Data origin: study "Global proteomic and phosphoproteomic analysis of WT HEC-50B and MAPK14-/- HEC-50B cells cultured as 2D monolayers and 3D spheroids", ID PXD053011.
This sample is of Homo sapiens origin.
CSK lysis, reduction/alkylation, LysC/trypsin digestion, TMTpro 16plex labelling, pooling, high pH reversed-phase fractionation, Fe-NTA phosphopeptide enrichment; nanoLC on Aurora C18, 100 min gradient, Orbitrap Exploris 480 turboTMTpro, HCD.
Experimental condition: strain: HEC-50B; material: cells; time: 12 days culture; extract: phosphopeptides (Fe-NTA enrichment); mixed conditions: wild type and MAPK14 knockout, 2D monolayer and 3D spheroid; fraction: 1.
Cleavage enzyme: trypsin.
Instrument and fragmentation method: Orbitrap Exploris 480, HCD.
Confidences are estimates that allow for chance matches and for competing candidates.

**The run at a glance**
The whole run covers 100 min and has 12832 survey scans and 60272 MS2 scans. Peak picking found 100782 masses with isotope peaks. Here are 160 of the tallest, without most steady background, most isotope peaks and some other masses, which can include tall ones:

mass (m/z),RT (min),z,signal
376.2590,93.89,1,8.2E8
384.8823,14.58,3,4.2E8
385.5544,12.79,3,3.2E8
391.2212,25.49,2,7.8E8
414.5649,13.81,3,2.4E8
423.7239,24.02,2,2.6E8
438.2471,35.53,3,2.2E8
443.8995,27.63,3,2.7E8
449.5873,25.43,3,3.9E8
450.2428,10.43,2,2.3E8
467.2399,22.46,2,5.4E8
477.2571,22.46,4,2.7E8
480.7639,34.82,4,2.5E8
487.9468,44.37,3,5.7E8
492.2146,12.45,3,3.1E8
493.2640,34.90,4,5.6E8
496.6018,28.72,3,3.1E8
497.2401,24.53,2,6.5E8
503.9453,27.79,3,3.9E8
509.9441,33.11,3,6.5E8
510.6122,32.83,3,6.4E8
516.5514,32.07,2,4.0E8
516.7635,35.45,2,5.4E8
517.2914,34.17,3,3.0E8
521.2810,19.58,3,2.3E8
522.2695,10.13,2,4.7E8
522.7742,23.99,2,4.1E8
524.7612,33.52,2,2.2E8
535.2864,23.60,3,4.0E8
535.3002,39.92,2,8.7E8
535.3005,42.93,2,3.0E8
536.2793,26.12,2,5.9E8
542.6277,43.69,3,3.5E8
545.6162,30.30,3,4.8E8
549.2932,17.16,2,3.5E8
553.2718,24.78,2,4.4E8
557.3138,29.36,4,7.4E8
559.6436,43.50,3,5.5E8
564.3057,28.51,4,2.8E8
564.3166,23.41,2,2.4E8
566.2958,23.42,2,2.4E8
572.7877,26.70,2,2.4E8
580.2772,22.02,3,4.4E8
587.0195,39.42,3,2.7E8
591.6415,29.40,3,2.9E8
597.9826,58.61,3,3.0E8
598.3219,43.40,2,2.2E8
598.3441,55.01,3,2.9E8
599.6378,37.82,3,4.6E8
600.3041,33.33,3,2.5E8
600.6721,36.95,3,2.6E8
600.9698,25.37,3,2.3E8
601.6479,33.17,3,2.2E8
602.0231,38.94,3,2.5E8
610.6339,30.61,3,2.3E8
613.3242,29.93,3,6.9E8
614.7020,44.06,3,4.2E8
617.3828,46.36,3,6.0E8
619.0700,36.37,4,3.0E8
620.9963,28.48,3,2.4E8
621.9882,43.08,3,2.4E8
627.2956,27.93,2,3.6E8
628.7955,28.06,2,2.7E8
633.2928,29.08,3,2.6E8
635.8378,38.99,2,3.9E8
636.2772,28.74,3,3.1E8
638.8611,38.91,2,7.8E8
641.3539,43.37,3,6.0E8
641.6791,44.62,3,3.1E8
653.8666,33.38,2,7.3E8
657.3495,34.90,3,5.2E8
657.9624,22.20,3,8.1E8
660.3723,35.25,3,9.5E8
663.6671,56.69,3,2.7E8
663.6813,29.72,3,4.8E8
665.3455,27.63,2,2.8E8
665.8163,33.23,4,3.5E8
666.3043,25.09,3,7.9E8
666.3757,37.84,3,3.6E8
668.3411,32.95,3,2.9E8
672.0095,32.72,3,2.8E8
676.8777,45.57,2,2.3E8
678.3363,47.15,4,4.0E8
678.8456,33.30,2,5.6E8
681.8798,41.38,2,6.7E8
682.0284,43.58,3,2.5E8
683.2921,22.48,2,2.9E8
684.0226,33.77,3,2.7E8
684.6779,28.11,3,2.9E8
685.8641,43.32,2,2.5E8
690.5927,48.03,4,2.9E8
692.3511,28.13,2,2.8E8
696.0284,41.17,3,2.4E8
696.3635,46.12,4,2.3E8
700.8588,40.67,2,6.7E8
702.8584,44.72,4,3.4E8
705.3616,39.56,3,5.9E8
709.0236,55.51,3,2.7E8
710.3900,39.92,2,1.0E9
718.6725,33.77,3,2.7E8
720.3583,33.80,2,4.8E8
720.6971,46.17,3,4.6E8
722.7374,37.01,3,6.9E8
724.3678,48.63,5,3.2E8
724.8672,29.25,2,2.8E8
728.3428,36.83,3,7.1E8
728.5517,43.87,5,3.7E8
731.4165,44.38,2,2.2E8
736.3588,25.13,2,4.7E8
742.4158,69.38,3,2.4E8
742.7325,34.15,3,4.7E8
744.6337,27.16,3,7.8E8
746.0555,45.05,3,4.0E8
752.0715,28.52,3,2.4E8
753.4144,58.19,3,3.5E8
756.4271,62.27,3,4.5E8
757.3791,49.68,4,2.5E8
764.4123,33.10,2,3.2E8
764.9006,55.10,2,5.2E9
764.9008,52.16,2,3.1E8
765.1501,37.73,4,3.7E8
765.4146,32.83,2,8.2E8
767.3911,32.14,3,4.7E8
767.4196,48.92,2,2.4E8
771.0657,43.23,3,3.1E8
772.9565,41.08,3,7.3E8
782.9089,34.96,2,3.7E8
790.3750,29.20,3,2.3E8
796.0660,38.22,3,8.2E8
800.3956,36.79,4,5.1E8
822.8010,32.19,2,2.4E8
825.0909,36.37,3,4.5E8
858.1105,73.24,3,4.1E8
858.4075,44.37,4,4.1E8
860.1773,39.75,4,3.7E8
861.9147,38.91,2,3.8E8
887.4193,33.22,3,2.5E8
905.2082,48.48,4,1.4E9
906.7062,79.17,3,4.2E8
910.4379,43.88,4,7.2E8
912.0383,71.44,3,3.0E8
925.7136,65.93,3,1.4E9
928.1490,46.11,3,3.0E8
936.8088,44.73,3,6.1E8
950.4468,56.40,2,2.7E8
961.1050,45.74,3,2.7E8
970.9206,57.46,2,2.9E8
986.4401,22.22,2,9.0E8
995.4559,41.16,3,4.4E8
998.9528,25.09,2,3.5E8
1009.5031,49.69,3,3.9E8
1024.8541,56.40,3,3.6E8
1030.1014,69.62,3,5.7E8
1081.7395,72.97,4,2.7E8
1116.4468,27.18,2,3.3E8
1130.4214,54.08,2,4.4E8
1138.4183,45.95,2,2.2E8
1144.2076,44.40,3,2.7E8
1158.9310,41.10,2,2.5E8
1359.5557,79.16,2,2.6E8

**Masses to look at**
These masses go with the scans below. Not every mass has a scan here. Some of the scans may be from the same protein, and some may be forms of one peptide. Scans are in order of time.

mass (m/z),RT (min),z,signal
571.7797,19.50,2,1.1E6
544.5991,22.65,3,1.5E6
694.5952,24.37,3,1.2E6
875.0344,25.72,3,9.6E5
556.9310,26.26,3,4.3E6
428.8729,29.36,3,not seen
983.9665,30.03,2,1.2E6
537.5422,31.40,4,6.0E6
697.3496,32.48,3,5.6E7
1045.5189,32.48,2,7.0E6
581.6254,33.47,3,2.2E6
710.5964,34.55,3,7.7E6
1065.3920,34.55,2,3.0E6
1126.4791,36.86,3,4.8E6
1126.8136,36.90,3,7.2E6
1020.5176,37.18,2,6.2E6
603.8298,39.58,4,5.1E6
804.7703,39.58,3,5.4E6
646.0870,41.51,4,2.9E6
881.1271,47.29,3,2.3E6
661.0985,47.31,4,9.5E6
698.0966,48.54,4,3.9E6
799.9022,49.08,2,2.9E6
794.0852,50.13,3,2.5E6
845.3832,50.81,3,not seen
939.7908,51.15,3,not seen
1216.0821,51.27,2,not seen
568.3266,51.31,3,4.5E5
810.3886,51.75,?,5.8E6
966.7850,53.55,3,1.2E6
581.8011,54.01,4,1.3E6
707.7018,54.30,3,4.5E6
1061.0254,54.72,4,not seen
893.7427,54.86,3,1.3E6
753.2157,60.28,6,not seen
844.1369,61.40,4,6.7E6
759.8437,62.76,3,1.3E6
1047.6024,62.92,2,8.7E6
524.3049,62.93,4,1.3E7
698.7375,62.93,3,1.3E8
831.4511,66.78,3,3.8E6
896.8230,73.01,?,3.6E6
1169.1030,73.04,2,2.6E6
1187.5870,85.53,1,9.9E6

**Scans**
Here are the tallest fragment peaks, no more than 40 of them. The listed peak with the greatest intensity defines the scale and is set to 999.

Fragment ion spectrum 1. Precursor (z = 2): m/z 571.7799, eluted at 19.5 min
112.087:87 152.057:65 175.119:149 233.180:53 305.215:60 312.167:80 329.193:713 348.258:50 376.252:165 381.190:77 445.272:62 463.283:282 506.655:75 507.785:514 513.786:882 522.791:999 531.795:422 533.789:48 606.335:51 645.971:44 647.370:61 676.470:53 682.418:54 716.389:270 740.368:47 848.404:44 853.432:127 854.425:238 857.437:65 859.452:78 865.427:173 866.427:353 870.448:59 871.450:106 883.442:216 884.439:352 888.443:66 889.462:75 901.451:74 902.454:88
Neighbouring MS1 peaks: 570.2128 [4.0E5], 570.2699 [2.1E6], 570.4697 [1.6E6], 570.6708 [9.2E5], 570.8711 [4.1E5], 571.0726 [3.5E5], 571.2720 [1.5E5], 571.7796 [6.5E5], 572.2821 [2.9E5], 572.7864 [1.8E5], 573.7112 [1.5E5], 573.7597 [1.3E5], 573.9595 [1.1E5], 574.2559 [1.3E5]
Sequences that fit:
1. (+304.21)-ASPSS(+79.97)PGR 75%
Matched peaks: R-NH3 immonium at 112.087 | y1+ at 175.119 | intact tag at 305.215 | y3-NH3+ at 312.167 | y3+ at 329.193 | a1+ at 348.258 | b1+ at 376.252 | b2-H2O+ at 445.272 | b2+ at 463.283 | precursor-H3PO4++ at 522.791 | b4+ at 647.370 | b5-H3PO4+ at 716.389

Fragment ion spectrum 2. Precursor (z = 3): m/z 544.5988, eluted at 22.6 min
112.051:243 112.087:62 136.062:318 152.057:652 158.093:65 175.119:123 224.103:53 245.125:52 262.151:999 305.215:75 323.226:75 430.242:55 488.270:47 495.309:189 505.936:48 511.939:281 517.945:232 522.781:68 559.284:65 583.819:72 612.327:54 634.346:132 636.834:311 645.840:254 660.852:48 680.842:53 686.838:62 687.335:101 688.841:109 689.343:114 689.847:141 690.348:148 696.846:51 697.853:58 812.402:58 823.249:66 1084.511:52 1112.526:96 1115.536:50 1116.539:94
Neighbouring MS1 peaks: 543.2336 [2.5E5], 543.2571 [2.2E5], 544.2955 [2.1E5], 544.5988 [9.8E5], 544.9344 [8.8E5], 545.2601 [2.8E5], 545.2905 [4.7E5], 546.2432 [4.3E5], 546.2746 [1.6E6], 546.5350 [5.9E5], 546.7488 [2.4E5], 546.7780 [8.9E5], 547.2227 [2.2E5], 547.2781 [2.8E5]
Sequences that fit:
1. (+304.21)-GASGGAGGRS(+79.97)LDSR 90%
Matched peaks: R-NH3 immonium at 112.087 | y1-NH3+ at 158.093 | y1+ at 175.119 | y2-NH3+ at 245.125 | y2+ at 262.151 | intact tag at 305.215 | b9++ at 488.270 | precursor-H3PO4+++ at 511.939 | b10-H3PO4++ at 522.781 | y5-H3PO4+ at 559.284 | b5+ at 634.346 | b12-H3PO4++ at 636.834

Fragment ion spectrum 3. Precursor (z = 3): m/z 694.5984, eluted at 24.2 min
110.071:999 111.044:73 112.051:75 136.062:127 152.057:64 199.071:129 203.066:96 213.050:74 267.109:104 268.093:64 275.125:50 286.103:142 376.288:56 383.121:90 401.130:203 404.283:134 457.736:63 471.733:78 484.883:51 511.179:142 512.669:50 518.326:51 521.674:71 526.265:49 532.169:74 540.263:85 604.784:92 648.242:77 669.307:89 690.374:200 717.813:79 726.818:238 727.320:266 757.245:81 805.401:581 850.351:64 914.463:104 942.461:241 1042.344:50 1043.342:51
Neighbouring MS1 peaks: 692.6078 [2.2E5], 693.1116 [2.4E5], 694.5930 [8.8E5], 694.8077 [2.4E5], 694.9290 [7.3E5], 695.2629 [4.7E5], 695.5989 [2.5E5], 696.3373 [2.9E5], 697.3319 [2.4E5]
Sequences that fit:
1. (+304.21)-VNGDDHHEEDM(+15.99)DM(+15.99)SD 90%
Matched peaks: H immonium at 110.071 | y2-H2O+ at 203.066 | internal HE at 267.109 | internal HH at 275.125 | a1+ at 376.288 | b1+ at 404.283 | b6++ at 471.733 | internal HEED at 511.179 | b2+ at 518.326 | b7++ at 540.263 | b8++ at 604.784 | b9++ at 669.307 | b4+ at 690.374 | b10-H2O++ at 717.813 | b10++ at 726.818 | b10++ isotope at 727.320 | b5+ at 805.401 | a6+ at 914.463 | b6+ at 942.461

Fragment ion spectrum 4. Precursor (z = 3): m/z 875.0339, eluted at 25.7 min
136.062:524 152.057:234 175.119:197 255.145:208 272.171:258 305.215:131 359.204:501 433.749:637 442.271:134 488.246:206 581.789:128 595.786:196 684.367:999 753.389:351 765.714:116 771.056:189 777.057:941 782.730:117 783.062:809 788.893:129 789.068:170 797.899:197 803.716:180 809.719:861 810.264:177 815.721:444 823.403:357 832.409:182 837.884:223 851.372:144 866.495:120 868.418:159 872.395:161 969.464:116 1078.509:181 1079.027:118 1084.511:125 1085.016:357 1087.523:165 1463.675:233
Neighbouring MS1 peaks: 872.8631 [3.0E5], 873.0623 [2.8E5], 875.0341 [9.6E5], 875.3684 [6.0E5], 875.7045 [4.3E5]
Sequences that fit:
1. (+304.21)-HAQRS(+79.97)PEAS(+79.97)QTDS(+79.97)PVESPR 95%
Matched peaks: y1+ at 175.119 | y2-NH3+ at 255.145 | y2+ at 272.171 | intact tag at 305.215 | y3+ at 359.204 | b5-H3PO4++ at 433.749 | b1+ at 442.271 | y4+ at 488.246 | b7++ at 595.786 | y6+ at 684.367 | y7-H3PO4+ at 753.389 | b12-H3PO4++ at 837.884 | y7+ at 851.372 | b5-H3PO4+ at 866.495 | y8-H3PO4+ at 868.418 | y9-H3PO4+ at 969.464

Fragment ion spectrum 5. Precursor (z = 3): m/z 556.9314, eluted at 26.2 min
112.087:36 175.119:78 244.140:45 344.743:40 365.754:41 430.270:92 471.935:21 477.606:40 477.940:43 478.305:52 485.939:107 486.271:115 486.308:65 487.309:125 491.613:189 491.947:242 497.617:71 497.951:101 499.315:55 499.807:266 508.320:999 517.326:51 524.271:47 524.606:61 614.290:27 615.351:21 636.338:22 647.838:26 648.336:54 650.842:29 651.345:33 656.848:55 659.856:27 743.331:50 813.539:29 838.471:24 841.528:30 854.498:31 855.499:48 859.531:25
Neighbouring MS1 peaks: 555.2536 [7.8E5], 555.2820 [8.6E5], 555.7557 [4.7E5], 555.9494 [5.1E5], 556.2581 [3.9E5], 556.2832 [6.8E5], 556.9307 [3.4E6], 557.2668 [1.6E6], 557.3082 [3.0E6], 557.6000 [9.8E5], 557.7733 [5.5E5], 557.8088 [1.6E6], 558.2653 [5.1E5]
Sequences that fit:
1. (+304.21)-LRRESS(+79.97)VDS(+79.97)R 50%
2. (+304.21)-LRRES(+79.97)SVDS(+79.97)R 40%
Matched peaks (first sequence): R-NH3 immonium at 112.087 | y1+ at 175.119 | y2-H3PO4+ at 244.140 | b3++ at 365.754 | b4++ at 430.270 | precursor-H3PO4+++ at 524.271 | precursor-H3PO4+++ isotope at 524.606 | b8-H3PO4++ at 615.351 | b4-H2O+ at 841.528 | b4+ at 859.531

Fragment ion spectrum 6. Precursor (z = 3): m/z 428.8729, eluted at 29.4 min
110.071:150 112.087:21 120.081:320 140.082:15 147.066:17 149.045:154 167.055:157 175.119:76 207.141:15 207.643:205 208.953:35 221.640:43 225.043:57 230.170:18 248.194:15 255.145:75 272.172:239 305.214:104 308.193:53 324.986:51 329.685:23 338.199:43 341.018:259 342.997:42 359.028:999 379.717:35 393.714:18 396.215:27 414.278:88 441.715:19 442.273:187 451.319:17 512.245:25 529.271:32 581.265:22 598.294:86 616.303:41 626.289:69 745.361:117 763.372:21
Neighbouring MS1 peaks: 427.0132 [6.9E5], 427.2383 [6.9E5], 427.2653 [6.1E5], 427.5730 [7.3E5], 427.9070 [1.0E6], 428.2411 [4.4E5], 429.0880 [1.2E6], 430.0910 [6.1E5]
Sequences that fit:
1. (+304.21)-HFS(+79.97)QEPR 99%
Matched peaks: H immonium at 110.071 | R-NH3 immonium at 112.087 | F immonium at 120.081 | y1+ at 175.119 | b1++ at 221.640 | y2-NH3+ at 255.145 | y2+ at 272.172 | intact tag at 305.214 | b3-H3PO4++ at 329.685 | b4-H3PO4++ at 393.714 | precursor-H3PO4+++ at 396.215 | a1+ at 414.278 | b1+ at 442.273 | y4-NH3+ at 512.245 | y4+ at 529.271 | y5-H3PO4+ at 598.294 | y6-H3PO4+ at 745.361

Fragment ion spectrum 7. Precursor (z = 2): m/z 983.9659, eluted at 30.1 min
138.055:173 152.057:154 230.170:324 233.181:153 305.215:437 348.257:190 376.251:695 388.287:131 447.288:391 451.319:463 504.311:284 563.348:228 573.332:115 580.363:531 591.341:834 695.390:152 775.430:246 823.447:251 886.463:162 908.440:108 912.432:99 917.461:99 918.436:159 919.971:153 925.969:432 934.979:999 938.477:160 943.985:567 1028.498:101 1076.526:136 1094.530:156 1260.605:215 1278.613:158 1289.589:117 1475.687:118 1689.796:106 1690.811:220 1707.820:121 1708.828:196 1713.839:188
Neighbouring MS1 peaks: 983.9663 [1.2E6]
Sequences that fit:
1. (+304.21)-AAGSPSSS(+79.97)DQDEK(+304.21) 65%
2. (+304.21)-AAGSPSS(+79.97)SDQDEK(+304.21) 30%
Matched peaks (first sequence): intact tag at 305.215 | a1+ at 348.257 | b1+ at 376.251 | b2+ at 447.288 | y1+ at 451.319 | b3+ at 504.311 | a4+ at 563.348 | b4-H2O+ at 573.332 | y2+ at 580.363 | b4+ at 591.341 | y3+ at 695.390 | b6+ at 775.430 | y4+ at 823.447 | precursor-H3PO4++ at 934.979 | y5+ at 938.477 | y7-H3PO4+ at 1094.530 | y9-H3PO4+ at 1278.613 | b11-H3PO4+ at 1289.589

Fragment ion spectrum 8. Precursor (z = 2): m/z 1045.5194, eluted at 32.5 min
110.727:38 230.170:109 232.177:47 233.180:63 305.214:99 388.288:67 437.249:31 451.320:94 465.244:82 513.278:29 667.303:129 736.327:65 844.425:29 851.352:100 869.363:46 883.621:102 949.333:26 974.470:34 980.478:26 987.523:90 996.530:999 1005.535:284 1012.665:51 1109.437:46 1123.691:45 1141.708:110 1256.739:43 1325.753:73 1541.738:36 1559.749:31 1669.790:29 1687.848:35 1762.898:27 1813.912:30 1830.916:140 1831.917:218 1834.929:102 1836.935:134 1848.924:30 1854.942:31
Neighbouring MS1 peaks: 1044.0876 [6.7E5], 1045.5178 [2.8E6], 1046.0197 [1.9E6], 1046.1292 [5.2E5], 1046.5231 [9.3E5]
Sequences that fit:
1. (+304.21)-C(+57.02)SDS(+79.97)DEEK(+304.21)K(+304.21) 99%
Matched peaks: intact tag at 305.214 | a1+ at 437.249 | y1+ at 451.320 | b1+ at 465.244 | b3+ at 667.303 | b4-H3PO4+ at 736.327 | b5-H3PO4+ at 851.352 | y2+ at 883.621 | b5+ at 949.333 | precursor-H3PO4++ at 996.530 | y3+ at 1012.665 | b7-H3PO4+ at 1109.437 | y4-H2O+ at 1123.691 | y4+ at 1141.708 | y5+ at 1256.739 | y6-H3PO4+ at 1325.753 | b8-H3PO4+ at 1541.738

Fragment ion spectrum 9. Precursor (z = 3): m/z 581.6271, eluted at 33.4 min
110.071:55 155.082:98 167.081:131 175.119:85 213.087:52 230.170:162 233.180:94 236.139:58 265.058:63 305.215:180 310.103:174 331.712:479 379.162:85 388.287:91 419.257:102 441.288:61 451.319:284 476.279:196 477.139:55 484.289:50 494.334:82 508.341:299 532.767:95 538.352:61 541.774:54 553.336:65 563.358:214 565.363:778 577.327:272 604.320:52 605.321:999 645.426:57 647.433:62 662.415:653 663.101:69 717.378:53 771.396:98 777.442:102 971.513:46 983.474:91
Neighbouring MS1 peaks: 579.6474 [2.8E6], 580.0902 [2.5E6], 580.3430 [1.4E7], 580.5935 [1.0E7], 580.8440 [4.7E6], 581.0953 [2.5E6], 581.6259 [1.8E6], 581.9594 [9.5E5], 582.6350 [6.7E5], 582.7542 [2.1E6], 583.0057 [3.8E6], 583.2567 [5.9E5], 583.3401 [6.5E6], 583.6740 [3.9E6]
Sequences that fit:
1. (+304.21)-NGEPS(+79.97)PDPGGK(+304.21) 99%
Matched peaks: internal PG at 155.082 | internal PD at 213.087 | internal PS(+79.97) at 265.058 | intact tag at 305.215 | y4++ at 331.712 | b1+ at 419.257 | y1+ at 451.319 | b2+ at 476.279 | internal PS(+79.97)PD at 477.139 | y2+ at 508.341 | y3+ at 565.363 | a3+ at 577.327 | b3+ at 605.321 | y4+ at 662.415 | b5-H3PO4+ at 771.396 | y5+ at 777.442 | b7-H3PO4+ at 983.474

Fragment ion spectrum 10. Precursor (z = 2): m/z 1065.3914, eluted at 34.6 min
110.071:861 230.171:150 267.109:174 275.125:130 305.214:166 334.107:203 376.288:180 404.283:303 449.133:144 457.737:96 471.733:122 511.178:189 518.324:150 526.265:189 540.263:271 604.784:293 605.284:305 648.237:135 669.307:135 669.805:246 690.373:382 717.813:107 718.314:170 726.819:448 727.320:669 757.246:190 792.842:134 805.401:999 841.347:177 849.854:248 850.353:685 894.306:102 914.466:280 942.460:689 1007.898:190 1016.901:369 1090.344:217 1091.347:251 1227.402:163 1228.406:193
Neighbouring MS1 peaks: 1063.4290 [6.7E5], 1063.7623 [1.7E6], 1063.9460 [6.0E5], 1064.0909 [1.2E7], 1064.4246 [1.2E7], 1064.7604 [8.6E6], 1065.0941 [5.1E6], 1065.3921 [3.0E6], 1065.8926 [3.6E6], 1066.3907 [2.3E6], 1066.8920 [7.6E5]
Compared with scan 3, the neutral mass is about 47.99 Da heavier. Shared peaks include scan 3's b2+, b4+, b5+, b6+, b7++, b8++, b9++ and b10++.
Sequences that fit:
1. (+304.21)-VNGDDHHEEDMDMS(+79.97)D 99%
Matched peaks: H immonium at 110.071 | internal HE at 267.109 | internal HH at 275.125 | intact tag at 305.214 | y3-H3PO4+ at 334.107 | a1+ at 376.288 | b1+ at 404.283 | y4-H3PO4+ at 449.133 | internal HEED at 511.178 | b2+ at 518.324 | b7++ at 540.263 | b8++ at 604.784 | b8++ isotope at 605.284 | b9++ at 669.307 | b4+ at 690.373 | b10-H2O++ at 717.813 | b10-H2O++ isotope at 718.314 | b10++ at 726.819 | b10++ isotope at 727.320 | b5+ at 805.401 | b12-NH3++ at 841.347 | b12++ at 849.854 | a6+ at 914.466 | b6+ at 942.460 | y9-H3PO4+ at 1090.344 | y9-H3PO4+ isotope at 1091.347 | y10-H3PO4+ at 1227.402 | y10-H3PO4+ isotope at 1228.406

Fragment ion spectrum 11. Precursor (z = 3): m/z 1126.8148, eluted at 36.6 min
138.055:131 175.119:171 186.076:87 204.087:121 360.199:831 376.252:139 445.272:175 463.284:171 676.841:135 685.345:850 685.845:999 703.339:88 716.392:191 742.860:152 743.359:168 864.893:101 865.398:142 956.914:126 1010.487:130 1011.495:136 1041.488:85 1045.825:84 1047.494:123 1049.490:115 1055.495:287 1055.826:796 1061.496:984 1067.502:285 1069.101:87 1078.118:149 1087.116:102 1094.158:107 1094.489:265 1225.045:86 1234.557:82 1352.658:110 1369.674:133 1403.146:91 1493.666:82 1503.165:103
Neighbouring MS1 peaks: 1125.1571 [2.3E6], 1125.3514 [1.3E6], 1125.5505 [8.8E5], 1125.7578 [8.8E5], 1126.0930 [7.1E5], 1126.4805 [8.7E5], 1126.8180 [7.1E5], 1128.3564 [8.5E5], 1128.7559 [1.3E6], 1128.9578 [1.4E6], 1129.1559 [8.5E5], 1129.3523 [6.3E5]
Sequences that fit:
1. (+304.21)-ASPSS(+79.97)PGRQDS(+79.97)DEDDGPQRVEEVDQGR at M+1 65%
2. (+304.21)-ASPS(+79.97)SPGRQDS(+79.97)DEDDGPQRVEEVDQGR at M+1 20%
3. (+304.21)-AS(+79.97)PSSPGRQDS(+79.97)DEDDGPQRVEEVDQGR at M+1 5%
Matched peaks (first sequence): y1+ at 175.119 | y3+ at 360.199 | b1+ at 376.252 | b2-H2O+ at 445.272 | b2+ at 463.284 | y12++ at 685.345 | y12++ isotope at 685.845 | y6+ at 703.339 | b5-H3PO4+ at 716.392 | y13++ at 742.860 | y13++ isotope at 743.359 | y15++ at 864.893 | y15++ isotope at 865.398 | y17-H3PO4++ at 956.914 | y12-NH3+ at 1352.658 | y12+ at 1369.674

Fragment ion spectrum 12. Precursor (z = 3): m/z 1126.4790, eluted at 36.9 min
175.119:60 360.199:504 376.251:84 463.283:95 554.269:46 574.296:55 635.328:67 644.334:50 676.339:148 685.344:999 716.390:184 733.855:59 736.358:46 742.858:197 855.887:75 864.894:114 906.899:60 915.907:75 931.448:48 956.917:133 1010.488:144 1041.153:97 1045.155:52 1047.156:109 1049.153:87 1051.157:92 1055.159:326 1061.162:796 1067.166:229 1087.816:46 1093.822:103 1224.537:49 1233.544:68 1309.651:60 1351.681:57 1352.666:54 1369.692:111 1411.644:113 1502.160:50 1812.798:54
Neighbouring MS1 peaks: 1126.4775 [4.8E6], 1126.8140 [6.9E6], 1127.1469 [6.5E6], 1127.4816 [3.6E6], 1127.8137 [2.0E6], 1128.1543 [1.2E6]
Sequences that fit:
1. (+304.21)-ASPSS(+79.97)PGRQDS(+79.97)DEDDGPQRVEEVDQGR 80%
2. (+304.21)-ASPS(+79.97)SPGRQDS(+79.97)DEDDGPQRVEEVDQGR 10%
Matched peaks (first sequence): y1+ at 175.119 | y3+ at 360.199 | b1+ at 376.251 | b2+ at 463.283 | internal PGRQD at 554.269 | y5+ at 574.296 | b10-H3PO4++ at 635.328 | y12-H2O++ at 676.339 | y12++ at 685.344 | b5-H3PO4+ at 716.390 | y13-H2O++ at 733.855 | y13++ at 742.858 | y15-H2O++ at 855.887 | y15++ at 864.894 | y8+ at 931.448 | y17-H3PO4++ at 956.917 | precursor-H3PO4+++ at 1093.822 | b20-H3PO4++ at 1224.537 | y22-H3PO4++ at 1233.544 | y12-H2O+ at 1351.681 | y12-NH3+ at 1352.666 | y12+ at 1369.692

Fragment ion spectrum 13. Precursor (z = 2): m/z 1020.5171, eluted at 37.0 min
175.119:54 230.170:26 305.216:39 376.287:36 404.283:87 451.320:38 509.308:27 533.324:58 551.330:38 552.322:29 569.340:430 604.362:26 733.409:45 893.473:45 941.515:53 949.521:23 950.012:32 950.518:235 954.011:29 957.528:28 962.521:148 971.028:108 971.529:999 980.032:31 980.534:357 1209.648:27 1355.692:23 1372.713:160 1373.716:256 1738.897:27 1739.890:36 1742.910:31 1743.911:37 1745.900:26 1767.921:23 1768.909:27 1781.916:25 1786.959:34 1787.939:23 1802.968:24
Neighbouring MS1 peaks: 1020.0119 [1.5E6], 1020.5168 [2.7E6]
Sequences that fit:
1. (+304.21)-VEAEAGGSGART(+79.97)PPLSR at M+1 80%
2. (+304.21)-VEAEAGGS(+79.97)GARTPPLSR at M+1 5%
Matched peaks (first sequence): y1+ at 175.119 | intact tag at 305.216 | a1+ at 376.287 | b1+ at 404.283 | b2+ at 533.324 | y5-H2O+ at 551.330 | y5+ at 569.340 | b3+ at 604.362 | b4+ at 733.409 | precursor-H3PO4++ at 971.028 | precursor-H3PO4++ isotope at 971.529 | b12-H3PO4+ at 1372.713 | b12-H3PO4+ isotope at 1373.716

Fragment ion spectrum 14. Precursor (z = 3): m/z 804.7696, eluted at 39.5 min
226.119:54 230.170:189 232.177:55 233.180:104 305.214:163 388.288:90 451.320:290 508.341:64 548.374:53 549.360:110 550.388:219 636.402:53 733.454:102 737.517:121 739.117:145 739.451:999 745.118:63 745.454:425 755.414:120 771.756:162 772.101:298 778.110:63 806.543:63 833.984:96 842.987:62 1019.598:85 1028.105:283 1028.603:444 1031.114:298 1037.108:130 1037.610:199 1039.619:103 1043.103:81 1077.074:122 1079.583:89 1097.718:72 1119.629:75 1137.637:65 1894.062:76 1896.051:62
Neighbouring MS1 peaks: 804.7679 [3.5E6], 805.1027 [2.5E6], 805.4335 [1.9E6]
Sequences that fit:
1. (+304.21)-K(+304.21)S(+79.97)ES(+79.97)DK(+304.21)DVK(+304.21) 99%
Matched peaks: intact tag at 305.214 | y1+ at 451.320 | y4++ at 549.360 | y2+ at 550.388 | b1+ at 737.517 | b2-H3PO4+ at 806.543 | y4+ at 1097.718

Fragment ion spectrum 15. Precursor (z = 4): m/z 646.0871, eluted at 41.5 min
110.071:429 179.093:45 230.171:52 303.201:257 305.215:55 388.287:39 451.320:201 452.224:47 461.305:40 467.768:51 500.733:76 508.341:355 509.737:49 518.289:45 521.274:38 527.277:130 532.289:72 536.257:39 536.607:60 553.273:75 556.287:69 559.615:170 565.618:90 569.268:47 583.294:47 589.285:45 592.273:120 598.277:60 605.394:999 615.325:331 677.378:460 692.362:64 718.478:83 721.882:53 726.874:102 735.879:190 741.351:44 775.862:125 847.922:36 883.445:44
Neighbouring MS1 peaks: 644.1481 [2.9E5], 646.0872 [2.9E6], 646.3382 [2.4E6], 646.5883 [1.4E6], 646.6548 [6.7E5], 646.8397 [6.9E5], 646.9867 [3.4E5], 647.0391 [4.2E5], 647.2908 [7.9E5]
Sequences that fit:
1. (+304.21)-GVTDTREPS(+79.97)PGSHSALPGK(+304.21) 99%
Matched peaks: H immonium at 110.071 | y3++ at 303.201 | intact tag at 305.215 | y1+ at 451.320 | b2+ at 461.305 | b6++ at 467.768 | y2+ at 508.341 | b7++ at 532.289 | b13+++ at 569.268 | b14+++ at 598.277 | y3+ at 605.394 | b9-H3PO4++ at 615.325 | b4+ at 677.378 | b11-H3PO4++ at 692.362 | y4+ at 718.478 | b12-H3PO4++ at 735.879 | b11++ at 741.351 | b12-H2O++ at 775.862 | b14-H3PO4++ at 847.922 | b15-H3PO4++ at 883.445

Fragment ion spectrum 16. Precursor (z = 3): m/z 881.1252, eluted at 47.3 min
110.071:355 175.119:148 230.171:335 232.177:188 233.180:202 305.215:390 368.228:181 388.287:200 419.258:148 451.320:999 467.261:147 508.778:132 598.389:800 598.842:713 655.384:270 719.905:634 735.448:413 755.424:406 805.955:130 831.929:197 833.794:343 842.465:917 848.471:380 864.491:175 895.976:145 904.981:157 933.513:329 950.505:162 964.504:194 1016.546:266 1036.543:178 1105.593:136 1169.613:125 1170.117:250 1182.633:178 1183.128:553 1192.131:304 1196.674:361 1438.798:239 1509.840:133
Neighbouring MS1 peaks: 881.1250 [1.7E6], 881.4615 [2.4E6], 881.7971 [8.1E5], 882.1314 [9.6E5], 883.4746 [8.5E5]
Sequences that fit:
1. (+304.21)-NK(+304.21)TEDLEATS(+79.97)EHFK(+304.21) 99%
Matched peaks: H immonium at 110.071 | intact tag at 305.215 | y3++ at 368.228 | b1+ at 419.258 | y1+ at 451.320 | y5-H3PO4++ at 467.261 | y2+ at 598.389 | b5++ at 598.842 | b6++ at 655.384 | b7++ at 719.905 | y3+ at 735.448 | b8++ at 755.424 | b9++ at 805.955 | precursor-H3PO4+++ at 848.471 | y4+ at 864.491 | b11-H3PO4++ at 904.981 | y5-H3PO4+ at 933.513 | y7-H3PO4+ at 1105.593 | b5+ at 1196.674 | b7+ at 1438.798 | b8+ at 1509.840

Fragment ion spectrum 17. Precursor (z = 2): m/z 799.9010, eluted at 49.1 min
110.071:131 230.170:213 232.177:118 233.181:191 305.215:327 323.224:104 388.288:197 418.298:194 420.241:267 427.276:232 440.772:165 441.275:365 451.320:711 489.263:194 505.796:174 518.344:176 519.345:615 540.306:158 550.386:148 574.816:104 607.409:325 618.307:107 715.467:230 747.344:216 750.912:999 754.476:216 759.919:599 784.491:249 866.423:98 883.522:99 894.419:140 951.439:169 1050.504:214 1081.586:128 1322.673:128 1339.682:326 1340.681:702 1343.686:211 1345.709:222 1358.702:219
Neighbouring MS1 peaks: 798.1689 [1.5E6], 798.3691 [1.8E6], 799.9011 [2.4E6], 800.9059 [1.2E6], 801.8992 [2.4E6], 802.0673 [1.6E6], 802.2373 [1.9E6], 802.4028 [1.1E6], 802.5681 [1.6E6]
Sequences that fit:
1. (+304.21)-DS(+79.97)EEFGVK(+304.21) 99%
Matched peaks: intact tag at 305.215 | b1+ at 420.241 | y1+ at 451.320 | b2-H3PO4+ at 489.263 | y2+ at 550.386 | y3+ at 607.409 | b3-H3PO4+ at 618.307 | b4-H3PO4+ at 747.344 | precursor-H3PO4++ at 750.912 | y4+ at 754.476 | y5+ at 883.522 | b5-H3PO4+ at 894.419 | b6-H3PO4+ at 951.439 | b7-H3PO4+ at 1050.504 | y7-H3PO4+ at 1081.586

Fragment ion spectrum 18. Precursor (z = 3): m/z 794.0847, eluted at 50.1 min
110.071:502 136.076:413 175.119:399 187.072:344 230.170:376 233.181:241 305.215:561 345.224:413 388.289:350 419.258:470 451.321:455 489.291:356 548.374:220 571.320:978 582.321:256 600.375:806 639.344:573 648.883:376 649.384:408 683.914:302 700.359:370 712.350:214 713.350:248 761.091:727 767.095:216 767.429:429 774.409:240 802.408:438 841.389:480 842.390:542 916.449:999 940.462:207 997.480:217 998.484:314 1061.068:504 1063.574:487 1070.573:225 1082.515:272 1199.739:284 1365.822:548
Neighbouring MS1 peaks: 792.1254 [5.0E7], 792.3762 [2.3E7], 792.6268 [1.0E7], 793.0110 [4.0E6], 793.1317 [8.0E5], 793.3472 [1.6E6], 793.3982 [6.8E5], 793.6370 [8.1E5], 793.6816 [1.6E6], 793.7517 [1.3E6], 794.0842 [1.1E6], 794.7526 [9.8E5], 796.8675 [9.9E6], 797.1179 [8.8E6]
Sequences that fit: unidentified

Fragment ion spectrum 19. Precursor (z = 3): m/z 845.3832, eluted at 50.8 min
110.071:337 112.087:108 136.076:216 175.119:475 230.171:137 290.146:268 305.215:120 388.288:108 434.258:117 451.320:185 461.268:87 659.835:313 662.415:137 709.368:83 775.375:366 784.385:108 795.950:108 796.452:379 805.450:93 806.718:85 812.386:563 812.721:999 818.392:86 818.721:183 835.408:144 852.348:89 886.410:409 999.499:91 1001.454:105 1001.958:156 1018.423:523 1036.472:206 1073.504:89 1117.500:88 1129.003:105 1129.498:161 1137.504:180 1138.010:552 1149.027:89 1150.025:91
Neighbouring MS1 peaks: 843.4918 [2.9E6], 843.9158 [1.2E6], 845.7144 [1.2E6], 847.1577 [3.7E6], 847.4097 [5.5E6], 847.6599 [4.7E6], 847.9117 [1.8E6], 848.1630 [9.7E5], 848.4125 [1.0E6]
Sequences that fit:
1. (+304.21)-ESSYDIYRVPS(+79.97)SQSMEDR at M+1 55%
2. (+304.21)-ESSYDIYRVPSSQS(+79.97)MEDR at M+1 20%
3. (+304.21)-ESSYDIYRVPSS(+79.97)QSMEDR at M+1 10%
Matched peaks (first sequence): R-NH3 immonium at 112.087 | Y immonium at 136.076 | y1+ at 175.119 | y2+ at 290.146 | intact tag at 305.215 | b1+ at 434.258 | b8++ at 659.835 | b9++ at 709.368 | y13-H3PO4++ at 775.375 | precursor-H3PO4+++ at 812.386 | precursor-H3PO4+++ isotope at 812.721 | y7+ at 852.348 | b5+ at 886.410 | b6+ at 999.499 | y17-H3PO4++ at 1001.454 | y17-H3PO4++ isotope at 1001.958 | y9-H3PO4+ at 1018.423 | b16-H3PO4++ at 1073.504 | y10-H3PO4+ at 1117.500

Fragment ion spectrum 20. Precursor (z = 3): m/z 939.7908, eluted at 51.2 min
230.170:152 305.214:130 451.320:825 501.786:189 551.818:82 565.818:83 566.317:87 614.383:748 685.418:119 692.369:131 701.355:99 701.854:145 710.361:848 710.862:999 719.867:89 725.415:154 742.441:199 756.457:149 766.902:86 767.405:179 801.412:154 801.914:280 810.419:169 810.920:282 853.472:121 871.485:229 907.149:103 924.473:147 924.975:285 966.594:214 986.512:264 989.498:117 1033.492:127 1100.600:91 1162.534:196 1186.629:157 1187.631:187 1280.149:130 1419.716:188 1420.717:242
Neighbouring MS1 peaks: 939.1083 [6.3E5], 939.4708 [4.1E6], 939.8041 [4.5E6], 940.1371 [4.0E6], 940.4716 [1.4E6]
Sequences that fit:
1. (+304.21)-HYSPEDEPS(+79.97)PEAQPIAAYK(+304.21) 90%
Matched peaks: intact tag at 305.214 | y1+ at 451.320 | y2+ at 614.383 | y3+ at 685.418 | b3+ at 692.369 | y4+ at 756.457 | y6+ at 966.594 | b6+ at 1033.492 | b7+ at 1162.534

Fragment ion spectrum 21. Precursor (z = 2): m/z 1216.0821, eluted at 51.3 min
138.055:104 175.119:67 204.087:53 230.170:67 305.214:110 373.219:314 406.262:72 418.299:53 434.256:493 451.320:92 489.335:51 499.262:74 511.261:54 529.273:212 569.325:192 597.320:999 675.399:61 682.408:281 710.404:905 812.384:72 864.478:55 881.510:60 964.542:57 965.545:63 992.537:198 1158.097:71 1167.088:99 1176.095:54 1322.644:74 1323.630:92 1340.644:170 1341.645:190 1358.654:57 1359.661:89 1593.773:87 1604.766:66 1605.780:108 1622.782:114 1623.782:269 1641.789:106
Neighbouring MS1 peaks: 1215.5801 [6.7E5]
Sequences that fit: unknown

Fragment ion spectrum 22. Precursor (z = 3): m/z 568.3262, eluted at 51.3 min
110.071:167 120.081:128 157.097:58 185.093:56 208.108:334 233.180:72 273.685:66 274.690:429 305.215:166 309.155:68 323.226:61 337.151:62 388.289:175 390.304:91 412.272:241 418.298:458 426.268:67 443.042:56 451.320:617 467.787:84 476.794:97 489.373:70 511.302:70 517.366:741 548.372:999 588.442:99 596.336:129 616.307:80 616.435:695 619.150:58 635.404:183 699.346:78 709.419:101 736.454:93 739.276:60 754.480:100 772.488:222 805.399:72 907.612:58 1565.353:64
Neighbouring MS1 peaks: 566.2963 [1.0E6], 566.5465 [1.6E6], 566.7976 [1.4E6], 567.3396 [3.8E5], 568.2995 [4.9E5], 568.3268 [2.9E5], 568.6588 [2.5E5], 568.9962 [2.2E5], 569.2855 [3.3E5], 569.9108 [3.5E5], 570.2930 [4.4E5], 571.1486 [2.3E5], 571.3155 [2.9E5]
Sequences that fit:
1. (+304.21)-LVVSS(+79.97)PTSPK(+304.21) 85%
2. (+304.21)-LVVS(+79.97)SPTSPK(+304.21) 10%
Matched peaks (first sequence): internal SP-CO at 157.097 | internal SP at 185.093 | y2++ at 274.690 | intact tag at 305.215 | a1+ at 390.304 | b1+ at 418.298 | y1+ at 451.320 | a2+ at 489.373 | b2+ at 517.366 | y2+ at 548.372 | a3+ at 588.442 | b3+ at 616.435 | y3+ at 635.404 | y4+ at 736.454 | b5-H3PO4+ at 772.488

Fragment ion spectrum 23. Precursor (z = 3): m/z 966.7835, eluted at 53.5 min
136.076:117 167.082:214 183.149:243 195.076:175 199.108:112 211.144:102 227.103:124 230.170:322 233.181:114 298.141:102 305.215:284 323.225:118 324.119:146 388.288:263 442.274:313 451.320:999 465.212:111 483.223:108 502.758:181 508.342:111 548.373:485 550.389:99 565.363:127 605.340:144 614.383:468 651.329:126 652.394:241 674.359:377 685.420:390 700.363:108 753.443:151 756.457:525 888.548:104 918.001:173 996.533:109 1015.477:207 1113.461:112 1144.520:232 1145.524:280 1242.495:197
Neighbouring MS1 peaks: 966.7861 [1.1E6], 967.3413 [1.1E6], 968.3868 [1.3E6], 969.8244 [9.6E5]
Sequences that fit:
1. (+304.21)-HYS(+79.97)PEDEPS(+79.97)PEAQPIAAYK(+304.21) at M+1 99%
Matched peaks: Y immonium at 136.076 | internal PI-CO at 183.149 | internal PE-CO at 199.108 | internal PI at 211.144 | internal PE at 227.103 | internal PEA at 298.141 | intact tag at 305.215 | b1+ at 442.274 | y1+ at 451.320 | b2+ at 605.340 | y2+ at 614.383 | b3-H3PO4+ at 674.359 | y3+ at 685.420 | y4+ at 756.457 | b6-H3PO4+ at 1015.477 | b6+ at 1113.461 | b7-H3PO4+ at 1144.520 | b7-H3PO4+ isotope at 1145.524 | b7+ at 1242.495

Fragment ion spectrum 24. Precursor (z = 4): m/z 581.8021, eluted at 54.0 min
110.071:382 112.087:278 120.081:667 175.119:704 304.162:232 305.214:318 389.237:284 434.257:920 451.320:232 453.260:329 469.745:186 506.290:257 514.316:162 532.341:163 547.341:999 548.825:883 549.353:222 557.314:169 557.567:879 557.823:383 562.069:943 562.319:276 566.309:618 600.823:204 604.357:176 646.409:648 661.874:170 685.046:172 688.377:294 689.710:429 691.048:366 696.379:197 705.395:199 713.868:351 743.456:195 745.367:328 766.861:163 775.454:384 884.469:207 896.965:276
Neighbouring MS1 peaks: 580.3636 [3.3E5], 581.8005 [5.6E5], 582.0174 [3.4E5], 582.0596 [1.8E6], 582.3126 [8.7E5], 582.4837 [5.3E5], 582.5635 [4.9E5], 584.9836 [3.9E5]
Sequences that fit:
1. (+304.21)-ELVEFAQDDDRLREER 90%
Matched peaks: R-NH3 immonium at 112.087 | F immonium at 120.081 | y1+ at 175.119 | y2+ at 304.162 | intact tag at 305.214 | b1+ at 434.257 | b2+ at 547.341 | b3+ at 646.409 | y12-NH3++ at 766.861 | b4+ at 775.454

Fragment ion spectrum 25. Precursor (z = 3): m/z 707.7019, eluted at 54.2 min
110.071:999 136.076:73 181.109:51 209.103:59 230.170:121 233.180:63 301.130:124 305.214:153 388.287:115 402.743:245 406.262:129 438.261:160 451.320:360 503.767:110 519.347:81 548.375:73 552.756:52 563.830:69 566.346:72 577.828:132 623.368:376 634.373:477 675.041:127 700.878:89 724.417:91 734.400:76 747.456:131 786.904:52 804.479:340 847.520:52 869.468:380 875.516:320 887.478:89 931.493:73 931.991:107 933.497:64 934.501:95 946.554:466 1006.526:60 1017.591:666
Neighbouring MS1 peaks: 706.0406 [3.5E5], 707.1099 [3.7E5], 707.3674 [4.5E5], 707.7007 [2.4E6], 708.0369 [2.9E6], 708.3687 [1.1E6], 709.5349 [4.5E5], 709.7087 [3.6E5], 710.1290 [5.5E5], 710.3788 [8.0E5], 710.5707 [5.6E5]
Sequences that fit:
1. (+304.21)-TIDLGAAAHYT(+79.97)GDK(+304.21) 99%
Matched peaks: H immonium at 110.071 | Y immonium at 136.076 | internal AH-CO at 181.109 | internal AH at 209.103 | internal HY at 301.130 | intact tag at 305.214 | b1+ at 406.262 | y1+ at 451.320 | y6-H3PO4++ at 503.767 | b2+ at 519.347 | y6++ at 552.756 | y2+ at 566.346 | b9++ at 577.828 | y3+ at 623.368 | b3+ at 634.373 | precursor-H3PO4+++ at 675.041 | b11-H3PO4++ at 700.878 | b4+ at 747.456 | b13-H3PO4++ at 786.904 | b5+ at 804.479 | a6+ at 847.520 | y5-H3PO4+ at 869.468 | b6+ at 875.516 | b7+ at 946.554 | y6-H3PO4+ at 1006.526 | b8+ at 1017.591

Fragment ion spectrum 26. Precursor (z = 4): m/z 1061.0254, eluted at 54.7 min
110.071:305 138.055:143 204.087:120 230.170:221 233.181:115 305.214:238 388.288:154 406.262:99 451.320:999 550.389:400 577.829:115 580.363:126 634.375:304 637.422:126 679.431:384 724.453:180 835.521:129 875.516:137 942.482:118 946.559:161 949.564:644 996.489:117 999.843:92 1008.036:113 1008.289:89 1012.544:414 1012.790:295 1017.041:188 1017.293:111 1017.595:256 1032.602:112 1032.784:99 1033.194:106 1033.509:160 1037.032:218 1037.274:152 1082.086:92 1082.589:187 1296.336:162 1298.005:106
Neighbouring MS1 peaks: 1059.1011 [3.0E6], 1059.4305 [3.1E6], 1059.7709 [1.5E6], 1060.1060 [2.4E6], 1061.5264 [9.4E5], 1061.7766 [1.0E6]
Compared with scan 25, this peptide measures about 2119.99 Da heavier. Shared peaks include scan 25's b1+, b3+, b6+, b7+, b8+, b9++ and y1+.
Sequences that fit:
1. (+304.21)-TIDLGAAAHYTGDK(+304.21)AS(+79.97)PDQNASTHT(+79.97)PQSSVK(+304.21) 55%
2. (+304.21)-TIDLGAAAHYT(+79.97)GDK(+304.21)ASPDQNASTHT(+79.97)PQSSVK(+304.21) 10%
3. (+304.21)-TIDLGAAAHYTGDK(+304.21)AS(+79.97)PDQNAS(+79.97)THTPQSSVK(+304.21) 5%
Matched peaks (first sequence): H immonium at 110.071 | intact tag at 305.214 | b1+ at 406.262 | y1+ at 451.320 | y2+ at 550.389 | b9++ at 577.829 | b3+ at 634.375 | y3+ at 637.422 | y4+ at 724.453 | b6+ at 875.516 | b7+ at 946.559 | y6+ at 949.564 | b8+ at 1017.595 | y7-H3PO4+ at 1032.602 | b16-H3PO4++ at 1082.086 | b16-H3PO4++ isotope at 1082.589

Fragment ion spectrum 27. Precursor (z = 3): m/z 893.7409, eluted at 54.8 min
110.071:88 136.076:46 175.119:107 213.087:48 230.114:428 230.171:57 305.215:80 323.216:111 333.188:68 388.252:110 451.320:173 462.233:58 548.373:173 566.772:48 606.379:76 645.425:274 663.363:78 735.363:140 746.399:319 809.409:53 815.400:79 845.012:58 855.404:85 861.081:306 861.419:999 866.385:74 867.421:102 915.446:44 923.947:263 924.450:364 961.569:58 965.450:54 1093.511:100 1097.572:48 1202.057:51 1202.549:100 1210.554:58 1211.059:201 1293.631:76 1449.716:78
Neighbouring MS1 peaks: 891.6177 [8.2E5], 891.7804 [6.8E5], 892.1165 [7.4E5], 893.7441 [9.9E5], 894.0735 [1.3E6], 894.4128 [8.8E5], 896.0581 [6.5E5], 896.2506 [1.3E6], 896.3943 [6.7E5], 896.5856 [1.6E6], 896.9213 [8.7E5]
Sequences that fit:
1. (+304.21)-WEDGS(+79.97)RDGVSLGAVSSTEEASR 90%
Matched peaks: y1+ at 175.119 | intact tag at 305.215 | y3+ at 333.188 | y4+ at 462.233 | b7-H3PO4++ at 566.772 | b3+ at 735.363 | precursor-H3PO4+++ at 861.081 | y8+ at 866.385 | y19-H3PO4++ at 923.947 | y19-H3PO4++ isotope at 924.450 | y9+ at 965.450 | y11+ at 1093.511 | y13+ at 1293.631 | y15+ at 1449.716

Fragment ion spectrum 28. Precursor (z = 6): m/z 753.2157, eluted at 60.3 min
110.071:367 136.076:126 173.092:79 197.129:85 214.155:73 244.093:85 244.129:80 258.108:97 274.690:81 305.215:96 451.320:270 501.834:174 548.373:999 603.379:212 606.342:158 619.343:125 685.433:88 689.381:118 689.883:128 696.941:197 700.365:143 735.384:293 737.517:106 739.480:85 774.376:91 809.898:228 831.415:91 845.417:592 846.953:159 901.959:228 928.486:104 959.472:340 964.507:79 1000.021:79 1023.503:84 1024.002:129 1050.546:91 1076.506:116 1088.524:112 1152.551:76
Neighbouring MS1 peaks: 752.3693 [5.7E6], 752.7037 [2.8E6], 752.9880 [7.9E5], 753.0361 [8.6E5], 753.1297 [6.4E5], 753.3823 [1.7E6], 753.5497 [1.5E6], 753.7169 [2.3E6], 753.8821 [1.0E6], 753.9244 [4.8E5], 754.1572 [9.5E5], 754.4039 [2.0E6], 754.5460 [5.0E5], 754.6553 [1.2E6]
Sequences that fit:
1. (+304.21)-ATEEPEDVRSEAALDQEQITAAYSVEHNQLEAHPK(+304.21) 90%
Matched peaks: H immonium at 110.071 | Y immonium at 136.076 | internal TA at 173.092 | internal DQ at 244.093 | internal TAA at 244.129 | internal QE at 258.108 | y2++ at 274.690 | intact tag at 305.215 | y1+ at 451.320 | y2+ at 548.373 | b3+ at 606.342 | y3+ at 685.433 | y9++ at 689.381 | y9++ isotope at 689.883 | y16+++ at 700.365 | b4+ at 735.384 | b11++ at 774.376 | b12++ at 809.898 | b13++ at 845.417 | y12++ at 846.953 | b14++ at 901.959 | y13++ at 928.486 | b15++ at 959.472 | b16++ at 1023.503 | b16++ isotope at 1024.002 | b7+ at 1076.506

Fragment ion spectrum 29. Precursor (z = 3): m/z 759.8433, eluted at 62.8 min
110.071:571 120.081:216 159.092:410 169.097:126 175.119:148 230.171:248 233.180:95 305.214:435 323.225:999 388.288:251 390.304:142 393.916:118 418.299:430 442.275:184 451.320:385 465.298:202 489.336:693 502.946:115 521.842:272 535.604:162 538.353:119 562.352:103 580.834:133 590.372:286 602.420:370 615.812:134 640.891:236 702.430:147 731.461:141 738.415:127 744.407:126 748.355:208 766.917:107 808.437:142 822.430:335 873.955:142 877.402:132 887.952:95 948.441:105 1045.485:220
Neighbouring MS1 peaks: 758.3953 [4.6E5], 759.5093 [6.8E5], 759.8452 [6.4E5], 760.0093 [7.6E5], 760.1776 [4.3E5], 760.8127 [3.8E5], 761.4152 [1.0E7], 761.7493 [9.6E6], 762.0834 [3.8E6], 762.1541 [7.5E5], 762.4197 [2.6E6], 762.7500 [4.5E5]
Sequences that fit: no peptide assigned

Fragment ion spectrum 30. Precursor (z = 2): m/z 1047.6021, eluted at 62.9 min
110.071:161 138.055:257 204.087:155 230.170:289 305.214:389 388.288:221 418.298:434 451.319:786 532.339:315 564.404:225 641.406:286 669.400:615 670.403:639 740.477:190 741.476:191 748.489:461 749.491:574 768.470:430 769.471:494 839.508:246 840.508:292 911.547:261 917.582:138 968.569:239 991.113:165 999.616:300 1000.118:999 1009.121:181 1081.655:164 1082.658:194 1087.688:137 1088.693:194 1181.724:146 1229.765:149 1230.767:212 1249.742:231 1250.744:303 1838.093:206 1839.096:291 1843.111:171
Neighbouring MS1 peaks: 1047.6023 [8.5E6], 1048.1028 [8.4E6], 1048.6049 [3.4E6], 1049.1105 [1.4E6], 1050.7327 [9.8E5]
Sequences that fit:
1. (+304.21)-LNHVAAGLVS(+79.97)PSLK(+304.21) 99%
Matched peaks: H immonium at 110.071 | intact tag at 305.214 | b1+ at 418.298 | y1+ at 451.319 | b2+ at 532.339 | y2+ at 564.404 | a3+ at 641.406 | b3+ at 669.400 | a4+ at 740.477 | y4+ at 748.489 | b4+ at 768.470 | b5+ at 839.508

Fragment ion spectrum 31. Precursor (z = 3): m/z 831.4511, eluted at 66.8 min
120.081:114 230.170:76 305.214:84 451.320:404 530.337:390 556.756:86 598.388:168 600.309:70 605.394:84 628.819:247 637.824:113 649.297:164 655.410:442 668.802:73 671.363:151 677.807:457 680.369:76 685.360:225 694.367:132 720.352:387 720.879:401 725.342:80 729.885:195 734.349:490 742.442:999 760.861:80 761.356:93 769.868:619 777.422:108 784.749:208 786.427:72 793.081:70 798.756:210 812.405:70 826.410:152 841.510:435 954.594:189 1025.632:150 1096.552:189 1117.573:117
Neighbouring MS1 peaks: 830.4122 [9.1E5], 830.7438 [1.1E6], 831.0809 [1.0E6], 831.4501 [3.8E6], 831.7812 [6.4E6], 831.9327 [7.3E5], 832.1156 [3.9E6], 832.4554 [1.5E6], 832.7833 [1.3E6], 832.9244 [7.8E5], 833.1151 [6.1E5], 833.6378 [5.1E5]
Sequences that fit:
1. (+304.21)-RS(+79.97)PGGGSEANGLALVSGFK(+304.21) 75%
2. (+304.21)-RSPGGGS(+79.97)EANGLALVSGFK(+304.21) 15%
Matched peaks (first sequence): F immonium at 120.081 | intact tag at 305.214 | y1+ at 451.320 | b2-H3PO4+ at 530.337 | b8++ at 556.756 | y2+ at 598.388 | b11-H3PO4++ at 628.819 | b10++ at 649.297 | y3+ at 655.410 | b11-H2O++ at 668.802 | b11++ at 677.807 | b12-H3PO4++ at 685.360 | b13-H3PO4++ at 720.879 | b12-H2O++ at 725.342 | b12++ at 734.349 | y4+ at 742.442 | b13-H2O++ at 760.861 | b13-NH3++ at 761.356 | b13++ at 769.868 | b14-H3PO4++ at 777.422 | b14++ at 826.410 | y5+ at 841.510 | y6+ at 954.594 | y7+ at 1025.632

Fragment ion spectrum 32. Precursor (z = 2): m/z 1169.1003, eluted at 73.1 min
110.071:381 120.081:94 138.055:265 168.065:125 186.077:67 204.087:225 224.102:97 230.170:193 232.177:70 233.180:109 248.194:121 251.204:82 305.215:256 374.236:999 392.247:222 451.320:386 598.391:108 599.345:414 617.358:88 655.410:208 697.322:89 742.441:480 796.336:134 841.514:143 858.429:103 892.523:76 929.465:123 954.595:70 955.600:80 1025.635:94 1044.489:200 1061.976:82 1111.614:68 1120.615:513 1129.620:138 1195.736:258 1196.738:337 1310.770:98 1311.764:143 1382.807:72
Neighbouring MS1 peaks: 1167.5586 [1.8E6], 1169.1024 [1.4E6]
Sequences that fit:
1. (+304.21)-SPGGGS(+79.97)EAN(+0.98)GLALVSGFK(+304.21) 90%
Matched peaks: F immonium at 120.081 | intact tag at 305.215 | b1+ at 392.247 | y1+ at 451.320 | y2+ at 598.391 | y3+ at 655.410 | y4+ at 742.441 | y5+ at 841.514 | b7-H3PO4+ at 858.429 | b8-H3PO4+ at 929.465 | y6+ at 954.595 | y6+ isotope at 955.600 | y7+ at 1025.635 | b9-H3PO4+ at 1044.489 | y9+ at 1195.736 | y9+ isotope at 1196.738 | y10+ at 1310.770 | y10+ isotope at 1311.764

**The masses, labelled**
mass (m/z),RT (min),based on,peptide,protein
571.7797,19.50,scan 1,(+304.21)-ASPSS(+79.97)PGR (uncertain),"TJP3, if the peptide is right"
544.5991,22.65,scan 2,(+304.21)-GASGGAGGRS(+79.97)LDSR,TSC22D4
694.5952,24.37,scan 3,(+304.21)-VNGDDHHEEDM(+15.99)DM(+15.99)SD,SRSF11
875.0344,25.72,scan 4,(+304.21)-HAQRS(+79.97)PEAS(+79.97)QTDS(+79.97)PVESPR,TJP3
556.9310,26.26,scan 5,(+304.21)-LRRESS(+79.97)VDS(+79.97)R (site uncertain),TJP3
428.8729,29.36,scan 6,(+304.21)-HFS(+79.97)QEPR,PLEKHM1
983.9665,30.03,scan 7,(+304.21)-AAGSPSSS(+79.97)DQDEK(+304.21) (site uncertain),PRRC2C
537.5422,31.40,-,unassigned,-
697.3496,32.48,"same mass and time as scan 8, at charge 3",(+304.21)-C(+57.02)SDS(+79.97)DEEK(+304.21)K(+304.21),CLINT1
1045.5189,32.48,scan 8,(+304.21)-C(+57.02)SDS(+79.97)DEEK(+304.21)K(+304.21),CLINT1
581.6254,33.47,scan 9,(+304.21)-NGEPS(+79.97)PDPGGK(+304.21),TSC22D4
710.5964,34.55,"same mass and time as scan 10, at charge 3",(+304.21)-VNGDDHHEEDMDMS(+79.97)D,SRSF11
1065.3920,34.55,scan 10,(+304.21)-VNGDDHHEEDMDMS(+79.97)D,SRSF11
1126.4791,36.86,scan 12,(+304.21)-ASPSS(+79.97)PGRQDS(+79.97)DEDDGPQRVEEVDQGR (site uncertain),TJP3
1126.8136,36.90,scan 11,(+304.21)-ASPSS(+79.97)PGRQDS(+79.97)DEDDGPQRVEEVDQGR at M+1 (site uncertain),TJP3
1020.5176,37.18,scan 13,(+304.21)-VEAEAGGSGART(+79.97)PPLSR at M+1 (site uncertain),TSC22D4
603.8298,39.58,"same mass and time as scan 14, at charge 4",(+304.21)-K(+304.21)S(+79.97)ES(+79.97)DK(+304.21)DVK(+304.21),SRSF11
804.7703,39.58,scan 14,(+304.21)-K(+304.21)S(+79.97)ES(+79.97)DK(+304.21)DVK(+304.21),SRSF11
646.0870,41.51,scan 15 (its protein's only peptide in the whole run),(+304.21)-GVTDTREPS(+79.97)PGSHSALPGK(+304.21),CEP72 (rests on one peptide)
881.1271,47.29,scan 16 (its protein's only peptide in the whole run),(+304.21)-NK(+304.21)TEDLEATS(+79.97)EHFK(+304.21),VAMP8 (rests on one peptide)
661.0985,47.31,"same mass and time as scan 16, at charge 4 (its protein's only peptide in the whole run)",(+304.21)-NK(+304.21)TEDLEATS(+79.97)EHFK(+304.21),VAMP8 (rests on one peptide)
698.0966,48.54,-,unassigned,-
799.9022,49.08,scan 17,(+304.21)-DS(+79.97)EEFGVK(+304.21),TJP3
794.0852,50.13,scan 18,unassigned,-
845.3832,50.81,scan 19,(+304.21)-ESSYDIYRVPS(+79.97)SQSMEDR at M+1 (site uncertain),TJP3
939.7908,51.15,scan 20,(+304.21)-HYSPEDEPS(+79.97)PEAQPIAAYK(+304.21),Uncharacterized protein FLJ45252 (Q6ZSR9)
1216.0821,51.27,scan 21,unassigned,-
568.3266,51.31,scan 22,(+304.21)-LVVSS(+79.97)PTSPK(+304.21) (site uncertain),PLEKHM1
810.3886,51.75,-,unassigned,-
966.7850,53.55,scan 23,(+304.21)-HYS(+79.97)PEDEPS(+79.97)PEAQPIAAYK(+304.21) at M+1,Uncharacterized protein FLJ45252 (Q6ZSR9)
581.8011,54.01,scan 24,(+304.21)-ELVEFAQDDDRLREER,CLINT1
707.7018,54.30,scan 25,(+304.21)-TIDLGAAAHYT(+79.97)GDK(+304.21),CLINT1
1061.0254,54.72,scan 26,(+304.21)-TIDLGAAAHYTGDK(+304.21)AS(+79.97)PDQNASTHT(+79.97)PQSSVK(+304.21) (uncertain),"CLINT1, if the peptide is right"
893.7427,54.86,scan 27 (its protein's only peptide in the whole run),(+304.21)-WEDGS(+79.97)RDGVSLGAVSSTEEASR,SMIM1 (rests on one peptide)
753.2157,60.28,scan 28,(+304.21)-ATEEPEDVRSEAALDQEQITAAYSVEHNQLEAHPK(+304.21),PRRC2C
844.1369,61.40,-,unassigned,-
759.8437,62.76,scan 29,unassigned,-
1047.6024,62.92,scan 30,(+304.21)-LNHVAAGLVS(+79.97)PSLK(+304.21),SRSF11
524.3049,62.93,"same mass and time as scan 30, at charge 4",(+304.21)-LNHVAAGLVS(+79.97)PSLK(+304.21),SRSF11
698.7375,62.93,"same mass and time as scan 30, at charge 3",(+304.21)-LNHVAAGLVS(+79.97)PSLK(+304.21),SRSF11
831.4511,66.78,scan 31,(+304.21)-RS(+79.97)PGGGSEANGLALVSGFK(+304.21) (site uncertain),TJP3
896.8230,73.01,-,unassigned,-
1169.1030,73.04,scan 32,(+304.21)-SPGGGS(+79.97)EAN(+0.98)GLALVSGFK(+304.21),TJP3
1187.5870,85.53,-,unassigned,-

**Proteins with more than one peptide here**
- Scans 2, 9 and 13: 3 peptides of TSC22 domain family protein 4 (TSC22D4, Q9Y3Q8). These scans cover residues 45-55, 114-127 and 218-234 of its 395 residues.
- Scans 3, 10, 14 and 30: 3 peptides of Serine/arginine-rich splicing factor 11 (SRSF11, Q05519). These scans cover residues 198-211, 411-419 and 470-484 of its 484 residues.
- Scans 4, 5, 11, 12, 17, 19, 31 and 32: 7 peptides of Tight junction protein ZO-3 (TJP3, O95049). These scans cover residues 102-128, 163-181, 202-209, 315-343 and 358-375 of its 919 residues. Scan 1 may belong here too.
- Scans 6 and 22: 2 peptides of Pleckstrin homology domain-containing family M member 1 (PLEKHM1, Q9Y4G2). These scans cover residues 428-437 and 480-486 of its 1056 residues.
- Scans 7 and 28: 2 peptides of Protein PRRC2C (PRRC2C, Q9Y520). These scans cover residues 184-196 and 825-859 of its 2896 residues.
- Scans 8, 24 and 25: 3 peptides of Clathrin interactor 1 (CLINT1, Q14677). These scans cover residues 134-149, 231-239 and 284-297 of its 625 residues. Scan 26 may belong here too.